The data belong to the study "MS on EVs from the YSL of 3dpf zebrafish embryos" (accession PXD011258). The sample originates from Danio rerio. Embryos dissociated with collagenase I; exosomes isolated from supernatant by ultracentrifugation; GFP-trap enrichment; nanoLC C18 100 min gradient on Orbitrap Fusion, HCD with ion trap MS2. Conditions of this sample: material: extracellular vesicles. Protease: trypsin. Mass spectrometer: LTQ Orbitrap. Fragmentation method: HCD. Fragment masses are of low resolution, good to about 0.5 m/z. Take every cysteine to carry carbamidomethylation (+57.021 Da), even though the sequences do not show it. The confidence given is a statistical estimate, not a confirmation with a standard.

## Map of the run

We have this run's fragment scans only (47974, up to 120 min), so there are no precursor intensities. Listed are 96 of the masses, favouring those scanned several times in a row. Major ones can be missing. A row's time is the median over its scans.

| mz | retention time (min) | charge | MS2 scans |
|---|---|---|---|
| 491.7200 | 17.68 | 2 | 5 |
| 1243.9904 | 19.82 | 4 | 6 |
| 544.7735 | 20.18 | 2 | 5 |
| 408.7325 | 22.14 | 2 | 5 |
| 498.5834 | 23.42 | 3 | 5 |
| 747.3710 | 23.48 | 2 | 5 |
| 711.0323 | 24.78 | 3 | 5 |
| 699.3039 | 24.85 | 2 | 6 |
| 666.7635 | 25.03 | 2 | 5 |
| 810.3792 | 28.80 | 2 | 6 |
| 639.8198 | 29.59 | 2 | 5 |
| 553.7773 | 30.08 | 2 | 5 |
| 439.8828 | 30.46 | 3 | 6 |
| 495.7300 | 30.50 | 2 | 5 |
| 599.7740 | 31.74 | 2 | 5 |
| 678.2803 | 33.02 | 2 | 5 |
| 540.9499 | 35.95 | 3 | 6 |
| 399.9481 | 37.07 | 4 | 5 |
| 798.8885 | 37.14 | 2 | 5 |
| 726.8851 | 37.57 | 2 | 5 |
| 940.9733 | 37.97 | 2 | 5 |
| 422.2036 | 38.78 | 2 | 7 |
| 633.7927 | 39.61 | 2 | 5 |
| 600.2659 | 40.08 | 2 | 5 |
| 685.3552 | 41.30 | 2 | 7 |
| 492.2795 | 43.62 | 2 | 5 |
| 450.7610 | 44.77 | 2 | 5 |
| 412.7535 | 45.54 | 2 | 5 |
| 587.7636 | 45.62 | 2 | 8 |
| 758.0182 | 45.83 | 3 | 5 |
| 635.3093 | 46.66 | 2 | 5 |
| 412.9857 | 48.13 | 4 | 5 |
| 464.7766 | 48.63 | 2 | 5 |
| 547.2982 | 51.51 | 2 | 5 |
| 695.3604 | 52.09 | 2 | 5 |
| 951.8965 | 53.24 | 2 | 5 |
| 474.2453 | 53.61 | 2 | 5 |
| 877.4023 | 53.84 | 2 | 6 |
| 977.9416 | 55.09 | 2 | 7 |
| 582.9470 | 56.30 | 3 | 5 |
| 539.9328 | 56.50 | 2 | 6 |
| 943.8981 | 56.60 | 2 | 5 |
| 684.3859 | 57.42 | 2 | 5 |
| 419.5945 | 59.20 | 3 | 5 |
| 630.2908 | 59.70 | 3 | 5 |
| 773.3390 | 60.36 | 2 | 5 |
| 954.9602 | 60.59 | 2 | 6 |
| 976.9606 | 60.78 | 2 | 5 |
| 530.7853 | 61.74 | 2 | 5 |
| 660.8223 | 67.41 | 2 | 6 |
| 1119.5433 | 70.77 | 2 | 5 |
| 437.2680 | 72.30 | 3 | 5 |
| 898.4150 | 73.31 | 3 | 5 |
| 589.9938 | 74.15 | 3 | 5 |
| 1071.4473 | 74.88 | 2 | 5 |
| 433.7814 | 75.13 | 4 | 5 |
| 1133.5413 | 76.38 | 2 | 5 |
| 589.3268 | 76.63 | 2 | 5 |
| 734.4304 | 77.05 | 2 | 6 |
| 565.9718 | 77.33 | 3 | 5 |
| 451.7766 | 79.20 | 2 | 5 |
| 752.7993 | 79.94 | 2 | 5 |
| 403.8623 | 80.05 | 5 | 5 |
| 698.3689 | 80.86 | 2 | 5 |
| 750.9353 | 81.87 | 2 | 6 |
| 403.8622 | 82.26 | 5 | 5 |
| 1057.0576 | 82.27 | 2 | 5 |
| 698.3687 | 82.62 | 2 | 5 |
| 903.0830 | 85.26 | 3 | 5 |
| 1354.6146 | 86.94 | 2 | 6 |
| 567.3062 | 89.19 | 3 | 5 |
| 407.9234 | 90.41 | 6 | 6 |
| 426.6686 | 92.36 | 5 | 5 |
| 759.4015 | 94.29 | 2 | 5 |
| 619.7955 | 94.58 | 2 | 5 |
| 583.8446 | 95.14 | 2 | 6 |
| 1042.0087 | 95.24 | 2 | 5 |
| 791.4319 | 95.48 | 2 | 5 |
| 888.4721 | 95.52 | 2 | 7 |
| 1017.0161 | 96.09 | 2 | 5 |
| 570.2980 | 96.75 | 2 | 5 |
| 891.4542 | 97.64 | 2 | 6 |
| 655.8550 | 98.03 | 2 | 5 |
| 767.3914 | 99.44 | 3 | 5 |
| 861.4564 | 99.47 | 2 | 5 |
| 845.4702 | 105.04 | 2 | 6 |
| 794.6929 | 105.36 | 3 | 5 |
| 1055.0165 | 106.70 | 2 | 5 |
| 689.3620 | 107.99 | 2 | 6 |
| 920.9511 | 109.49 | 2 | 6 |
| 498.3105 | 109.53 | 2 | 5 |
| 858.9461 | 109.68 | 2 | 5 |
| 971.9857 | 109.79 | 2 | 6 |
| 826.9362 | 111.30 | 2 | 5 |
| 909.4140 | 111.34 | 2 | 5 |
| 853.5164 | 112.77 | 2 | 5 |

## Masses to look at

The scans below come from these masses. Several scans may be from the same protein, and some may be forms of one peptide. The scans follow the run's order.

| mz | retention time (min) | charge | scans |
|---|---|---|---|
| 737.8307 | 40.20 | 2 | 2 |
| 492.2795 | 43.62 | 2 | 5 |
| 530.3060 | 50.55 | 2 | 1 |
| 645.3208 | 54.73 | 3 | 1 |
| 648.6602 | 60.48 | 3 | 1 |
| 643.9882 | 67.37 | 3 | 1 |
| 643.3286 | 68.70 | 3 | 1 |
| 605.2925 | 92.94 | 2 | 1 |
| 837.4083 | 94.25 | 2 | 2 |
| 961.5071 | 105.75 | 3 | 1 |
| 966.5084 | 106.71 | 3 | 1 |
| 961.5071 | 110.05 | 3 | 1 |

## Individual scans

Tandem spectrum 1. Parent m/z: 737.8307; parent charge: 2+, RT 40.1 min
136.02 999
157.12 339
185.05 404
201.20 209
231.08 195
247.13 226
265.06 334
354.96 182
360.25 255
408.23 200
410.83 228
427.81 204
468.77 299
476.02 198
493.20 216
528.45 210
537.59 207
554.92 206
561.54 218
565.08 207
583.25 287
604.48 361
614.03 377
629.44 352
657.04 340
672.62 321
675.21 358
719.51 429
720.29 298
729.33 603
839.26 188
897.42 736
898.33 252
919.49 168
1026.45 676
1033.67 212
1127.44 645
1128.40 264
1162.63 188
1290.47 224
Peak labels: 136.02 (imm(Y)), 157.12 (a2), 185.05 (b2), 231.08 (y2-NH3), 408.23 (y3), 839.26 (b7), 897.42 (y7), 898.33 (y7 isotope), 1026.45 (y8), 1127.44 (y9), 1128.40 (y9 isotope), 1290.47 (y10)
Shortlist:
1. LAYTETCVECTK [0.99]
Protein: Vitellogenin 2 (vtg2, Q1MTC4)

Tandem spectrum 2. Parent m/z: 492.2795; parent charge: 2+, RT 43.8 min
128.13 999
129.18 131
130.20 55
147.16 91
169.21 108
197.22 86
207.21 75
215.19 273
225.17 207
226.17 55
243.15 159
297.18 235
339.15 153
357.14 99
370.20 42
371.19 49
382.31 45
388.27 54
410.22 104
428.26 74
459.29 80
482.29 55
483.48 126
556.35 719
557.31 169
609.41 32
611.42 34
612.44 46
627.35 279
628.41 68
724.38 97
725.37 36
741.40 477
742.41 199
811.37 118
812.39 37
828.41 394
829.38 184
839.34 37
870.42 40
Peak labels: 128.13 (a1), 147.16 (y1), 215.19 (a2), 225.17 (b2-H2O), 243.15 (b2), 339.15 (b3-H2O), 357.14 (b3), 370.20 (y3-H2O), 388.27 (y3), 410.22 (b4-H2O), 428.26 (b4), 459.29 (y4), 483.48 (precursor-H2O(2+)), 556.35 (y5), 557.31 (y5 isotope), 609.41 (y6-H2O), 627.35 (y6), 628.41 (y6 isotope), 724.38 (b7), 725.37 (b7 isotope), 741.40 (y7), 742.41 (y7 isotope), 811.37 (y8-NH3), 812.39 (y8-NH3 isotope), 828.41 (y8), 829.38 (y8 isotope)
Shortlist:
1. [Acetyl]-ISNAPAQIK [0.80]
2. none of these [0.20]
Protein: Vitellogenin 2 (vtg2, Q1MTC4), if the peptide is right

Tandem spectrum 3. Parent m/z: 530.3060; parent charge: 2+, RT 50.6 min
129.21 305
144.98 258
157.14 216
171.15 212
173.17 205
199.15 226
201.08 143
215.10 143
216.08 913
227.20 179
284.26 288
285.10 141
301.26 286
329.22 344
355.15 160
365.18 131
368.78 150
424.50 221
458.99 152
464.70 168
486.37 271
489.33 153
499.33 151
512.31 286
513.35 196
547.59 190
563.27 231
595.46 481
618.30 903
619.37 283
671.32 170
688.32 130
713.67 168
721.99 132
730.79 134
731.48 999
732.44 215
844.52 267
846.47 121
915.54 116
Peak labels: 129.21 (y1-H2O), 144.98 (b2), 216.08 (b3), 301.26 (a4), 329.22 (b4), 547.59 (y5), 618.30 (y6), 619.37 (y6 isotope), 731.48 (y7), 732.44 (y7 isotope), 844.52 (y8), 915.54 (y9)
Shortlist:
1. SGALIAEATVK [0.99]
Protein: Vitellogenin 2 (vtg2, Q1MTC4)

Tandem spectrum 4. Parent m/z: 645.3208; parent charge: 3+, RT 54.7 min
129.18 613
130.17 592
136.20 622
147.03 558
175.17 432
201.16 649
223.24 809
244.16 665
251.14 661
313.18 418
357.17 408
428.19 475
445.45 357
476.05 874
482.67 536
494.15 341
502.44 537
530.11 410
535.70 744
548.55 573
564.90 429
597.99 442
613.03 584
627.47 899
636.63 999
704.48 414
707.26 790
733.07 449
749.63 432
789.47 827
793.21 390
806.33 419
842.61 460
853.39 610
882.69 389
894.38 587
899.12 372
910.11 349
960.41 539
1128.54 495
Peak labels: 147.03 (y1), 251.14 (b2), 357.17 (y3), 428.19 (y4), 564.90 (y10(2+)), 707.26 (b6), 789.47 (b14(2+)), 793.21 (y14(2+)), 806.33 (b7), 842.61 (y15(2+)), 894.38 (b16(2+)), 899.12 (y16(2+)), 1128.54 (y10)
Shortlist:
1. HLVENNVAM[Oxidation]VH[Oxidation]DDAPLK [0.70]
2. none of these [0.30]
Protein: Vitellogenin 2 (vtg2, Q1MTC4), if the peptide is right

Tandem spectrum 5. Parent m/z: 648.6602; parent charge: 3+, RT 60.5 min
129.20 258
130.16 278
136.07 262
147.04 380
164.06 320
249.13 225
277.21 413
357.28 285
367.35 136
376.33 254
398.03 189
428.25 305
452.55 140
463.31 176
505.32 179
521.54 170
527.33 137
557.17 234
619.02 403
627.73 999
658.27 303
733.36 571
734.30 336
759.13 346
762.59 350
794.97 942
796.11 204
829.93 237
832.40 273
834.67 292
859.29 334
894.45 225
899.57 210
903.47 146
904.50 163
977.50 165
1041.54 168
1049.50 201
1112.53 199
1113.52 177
Peak labels: 130.16 (y1-NH3 or b2-H2O(2+)), 136.07 (a1), 147.04 (y1), 164.06 (b1), 249.13 (a2), 277.21 (b2), 357.28 (y3), 367.35 (b6(2+)), 376.33 (b3), 428.25 (y4), 452.55 (b8(2+)), 505.32 (b4), 521.54 (y9(2+)), 658.27 (y6), 733.36 (b6), 734.30 (b6 isotope), 759.13 (b13(2+)), 832.40 (b7), 834.67 (y15(2+)), 894.45 (y8), 899.57 (b16(2+)), 903.47 (b8), 1041.54 (y9), 1112.53 (y10), 1113.52 (y10 isotope)
Shortlist:
1. [Delta:H(2)C(2)]-HLVENNVAM[Oxidation]VHDDAPLK [0.80]
2. none of these [0.20]
Protein: Vitellogenin 2 (vtg2, Q1MTC4), if the peptide is right

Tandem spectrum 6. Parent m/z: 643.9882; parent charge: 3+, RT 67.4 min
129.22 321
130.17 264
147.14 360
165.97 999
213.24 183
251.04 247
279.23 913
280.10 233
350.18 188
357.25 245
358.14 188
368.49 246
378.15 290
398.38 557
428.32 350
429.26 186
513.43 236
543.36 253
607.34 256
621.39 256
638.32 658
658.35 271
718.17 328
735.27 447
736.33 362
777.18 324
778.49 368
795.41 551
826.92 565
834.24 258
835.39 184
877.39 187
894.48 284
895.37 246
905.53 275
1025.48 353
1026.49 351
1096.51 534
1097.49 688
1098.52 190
Peak labels: 129.22 (y1-H2O), 147.14 (y1), 165.97 (b1), 251.04 (a2), 279.23 (b2), 350.18 (a3), 357.25 (y3), 368.49 (b6(2+)), 378.15 (b3), 398.38 (y7(2+)), 428.32 (y4), 513.43 (y9(2+)), 543.36 (y5), 621.39 (b5), 638.32 (precursor-H2O(3+)), 658.35 (y6), 735.27 (b6), 777.18 (y14(2+)), 795.41 (y7), 834.24 (b7), 877.39 (y8-NH3 or a8), 894.48 (y8), 905.53 (b8), 1025.48 (y9), 1096.51 (y10)
Shortlist:
1. [Formyl]-HLVENNVAMVHDDAPLK [0.80]
2. none of these [0.20]
Protein: Vitellogenin 2 (vtg2, Q1MTC4), if the peptide is right

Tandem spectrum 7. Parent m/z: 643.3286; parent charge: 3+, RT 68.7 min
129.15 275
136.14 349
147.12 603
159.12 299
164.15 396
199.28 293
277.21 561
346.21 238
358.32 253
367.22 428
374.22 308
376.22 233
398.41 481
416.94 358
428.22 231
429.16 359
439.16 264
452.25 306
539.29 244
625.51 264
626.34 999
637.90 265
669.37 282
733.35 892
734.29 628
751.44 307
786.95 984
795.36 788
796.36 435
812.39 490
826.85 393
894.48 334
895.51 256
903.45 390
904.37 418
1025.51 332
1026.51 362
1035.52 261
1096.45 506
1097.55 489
Peak labels: 129.15 (y1-H2O), 136.14 (a1), 147.12 (y1), 164.15 (b1), 277.21 (b2), 358.32 (b3-H2O or b6-H2O(2+)), 367.22 (b6(2+)), 376.22 (b3), 398.41 (y7(2+)), 416.94 (b7(2+)), 428.22 (y4), 439.16 (y8-NH3(2+) or y8-H2O(2+)), 452.25 (b8(2+)), 733.35 (b6), 795.36 (y7), 796.36 (y7 isotope), 826.85 (y15(2+)), 894.48 (y8), 903.45 (b8), 1025.51 (y9), 1096.45 (y10)
Shortlist:
1. [Delta:H(2)C(2)]-HLVENNVAMVHDDAPLK [0.85]
2. none of these [0.15]
Protein: Vitellogenin 2 (vtg2, Q1MTC4)

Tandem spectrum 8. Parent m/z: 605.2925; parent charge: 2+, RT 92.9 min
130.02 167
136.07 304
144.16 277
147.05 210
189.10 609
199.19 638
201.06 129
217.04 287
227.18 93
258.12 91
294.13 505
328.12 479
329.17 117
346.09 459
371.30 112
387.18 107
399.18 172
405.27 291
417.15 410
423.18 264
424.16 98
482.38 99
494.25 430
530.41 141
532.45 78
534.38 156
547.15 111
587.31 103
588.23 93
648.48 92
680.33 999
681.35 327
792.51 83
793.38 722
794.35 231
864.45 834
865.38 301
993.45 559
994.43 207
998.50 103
Peak labels: 130.02 (y1-NH3), 147.05 (y1), 189.10 (a2), 217.04 (b2), 294.13 (y2), 328.12 (b3-H2O), 346.09 (b3), 399.18 (b4-H2O), 405.27 (y3-H2O), 417.15 (b4), 423.18 (y3), 424.16 (y3 isotope), 494.25 (y4), 532.45 (b9(2+)), 680.33 (y5), 681.35 (y5 isotope), 793.38 (y6), 794.35 (y6 isotope), 864.45 (y7), 865.38 (y7 isotope), 993.45 (y8), 994.43 (y8 isotope)
Shortlist:
1. DTEAIWAQ[Deamidated]FK [0.99]
Protein: Vitellogenin 2 (vtg2, Q1MTC4)

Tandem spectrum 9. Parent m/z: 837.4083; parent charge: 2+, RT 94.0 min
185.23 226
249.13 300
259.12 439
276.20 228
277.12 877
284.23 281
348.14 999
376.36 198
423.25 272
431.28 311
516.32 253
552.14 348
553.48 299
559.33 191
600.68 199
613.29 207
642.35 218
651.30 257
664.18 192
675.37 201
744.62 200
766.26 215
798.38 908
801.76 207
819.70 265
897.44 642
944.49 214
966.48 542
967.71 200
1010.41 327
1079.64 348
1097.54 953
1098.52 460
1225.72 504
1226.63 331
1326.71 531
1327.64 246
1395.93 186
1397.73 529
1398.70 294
Peak labels: 249.13 (a2), 259.12 (b2-H2O or y2-NH3), 276.20 (y2), 277.12 (b2), 348.14 (b3), 423.25 (y3), 552.14 (y4), 559.33 (b5-H2O), 613.29 (y10(2+)), 651.30 (y5), 664.18 (b6), 798.38 (y6), 897.44 (y7), 1010.41 (y8), 1097.54 (y9), 1098.52 (y9 isotope), 1225.72 (y10), 1226.63 (y10 isotope), 1326.71 (y11), 1327.64 (y11 isotope), 1397.73 (y12), 1398.70 (b12)
Shortlist:
1. M[Oxidation]EATQSLVFVEFEK [0.99]
Protein: Vitellogenin 2 (vtg2, Q1MTC4)

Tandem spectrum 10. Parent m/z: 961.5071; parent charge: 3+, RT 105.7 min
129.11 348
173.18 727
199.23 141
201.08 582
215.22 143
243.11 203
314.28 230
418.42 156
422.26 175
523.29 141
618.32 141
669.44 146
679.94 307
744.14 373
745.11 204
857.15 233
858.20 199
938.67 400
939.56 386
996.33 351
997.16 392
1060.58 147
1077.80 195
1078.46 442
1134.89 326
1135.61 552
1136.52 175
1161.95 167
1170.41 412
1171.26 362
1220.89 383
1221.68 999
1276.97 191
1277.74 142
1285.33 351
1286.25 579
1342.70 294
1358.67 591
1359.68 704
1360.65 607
Peak labels: 129.11 (y1-H2O), 173.18 (a2), 201.08 (b2), 314.28 (b3), 418.42 (y4), 618.32 (y6), 679.94 (y14(2+)), 744.14 (y15(2+)), 857.15 (y17(2+)), 938.67 (y18(2+)), 996.33 (y19(2+)), 1077.80 (y20(2+)), 1134.89 (y21(2+)), 1170.41 (b10 or y22(2+)), 1220.89 (y23(2+)), 1285.33 (y24(2+)), 1358.67 (y14), 1359.68 (b26-H2O(2+))
Shortlist:
1. SLIETANYN[Deamidated]YIIKPSDSGALIAEATVK [0.65]
2. SLIETAN[Deamidated]YNYIIKPSDSGALIAEATVK [0.05]
3. none of these [0.30]
Too few site-determining ions to place the modification firmly.
Protein: Vitellogenin 2 (vtg2, Q1MTC4), if the peptide is right

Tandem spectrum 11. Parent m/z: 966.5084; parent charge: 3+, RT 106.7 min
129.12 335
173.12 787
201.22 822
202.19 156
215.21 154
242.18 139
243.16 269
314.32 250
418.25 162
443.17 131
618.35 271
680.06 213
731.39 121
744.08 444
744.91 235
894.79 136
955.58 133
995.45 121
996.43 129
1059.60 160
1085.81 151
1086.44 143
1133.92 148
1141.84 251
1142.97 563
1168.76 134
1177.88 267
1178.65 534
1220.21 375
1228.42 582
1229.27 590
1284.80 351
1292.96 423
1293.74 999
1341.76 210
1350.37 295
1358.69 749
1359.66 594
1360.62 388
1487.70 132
Peak labels: none
Shortlist: unidentified

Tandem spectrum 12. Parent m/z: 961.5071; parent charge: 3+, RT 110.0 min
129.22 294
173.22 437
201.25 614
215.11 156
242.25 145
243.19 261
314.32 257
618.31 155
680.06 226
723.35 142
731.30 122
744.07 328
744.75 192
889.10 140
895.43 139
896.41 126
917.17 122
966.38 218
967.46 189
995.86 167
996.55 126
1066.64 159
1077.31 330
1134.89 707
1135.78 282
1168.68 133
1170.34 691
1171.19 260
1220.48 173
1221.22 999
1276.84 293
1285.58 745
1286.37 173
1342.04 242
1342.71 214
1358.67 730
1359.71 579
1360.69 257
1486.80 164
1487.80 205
Peak labels: 129.22 (y1-H2O), 173.22 (a2), 201.25 (b2), 314.32 (b3), 618.31 (y6), 680.06 (y14(2+)), 731.30 (y7), 744.07 (y15(2+)), 995.86 (y19(2+)), 1134.89 (y21(2+)), 1168.68 (b22(2+)), 1170.34 (y22(2+)), 1220.48 (y23(2+)), 1285.58 (y24(2+)), 1342.04 (y25(2+)), 1358.67 (y14), 1359.71 (y14 isotope), 1486.80 (y15)
Shortlist:
1. SLIETANYN[Deamidated]YIIKPSDSGALIAEATVK [0.40]
2. SLIETAN[Deamidated]YNYIIKPSDSGALIAEATVK [0.35]
3. none of these [0.25]
Too few site-determining ions to place the modification firmly.
Protein: Vitellogenin 2 (vtg2, Q1MTC4), if the peptide is right

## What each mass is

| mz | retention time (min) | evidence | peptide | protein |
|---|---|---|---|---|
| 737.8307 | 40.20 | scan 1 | LAYTETCVECTK | vtg2 |
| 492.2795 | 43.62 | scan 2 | [Acetyl]-ISNAPAQIK (uncertain) | vtg2, if the peptide is right |
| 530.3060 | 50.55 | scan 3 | SGALIAEATVK | vtg2 |
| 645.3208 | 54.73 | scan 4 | HLVENNVAM[Oxidation]VH[Oxidation]DDAPLK (uncertain) | vtg2, if the peptide is right |
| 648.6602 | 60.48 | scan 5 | [Delta:H(2)C(2)]-HLVENNVAM[Oxidation]VHDDAPLK (uncertain) | vtg2, if the peptide is right |
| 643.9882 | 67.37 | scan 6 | [Formyl]-HLVENNVAMVHDDAPLK (uncertain) | vtg2, if the peptide is right |
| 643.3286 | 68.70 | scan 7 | [Delta:H(2)C(2)]-HLVENNVAMVHDDAPLK | vtg2 |
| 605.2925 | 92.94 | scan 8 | DTEAIWAQ[Deamidated]FK | vtg2 |
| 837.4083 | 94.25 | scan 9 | M[Oxidation]EATQSLVFVEFEK | vtg2 |
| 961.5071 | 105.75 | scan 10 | SLIETANYN[Deamidated]YIIKPSDSGALIAEATVK (uncertain) | vtg2, if the peptide is right |
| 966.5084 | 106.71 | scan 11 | no label | - |
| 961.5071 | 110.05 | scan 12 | SLIETANYN[Deamidated]YIIKPSDSGALIAEATVK (only a guess) | vtg2, if the peptide is right |

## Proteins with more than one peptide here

- Scans 1, 3, 7, 8 and 9: 5 peptides of Vitellogenin 2 (vtg2, Q1MTC4). These scans cover residues 198-209, 229-239, 256-269, 316-332 and 347-356 of its 1631 residues. Scans 2, 4, 5, 6, 10 and 12 may belong here too.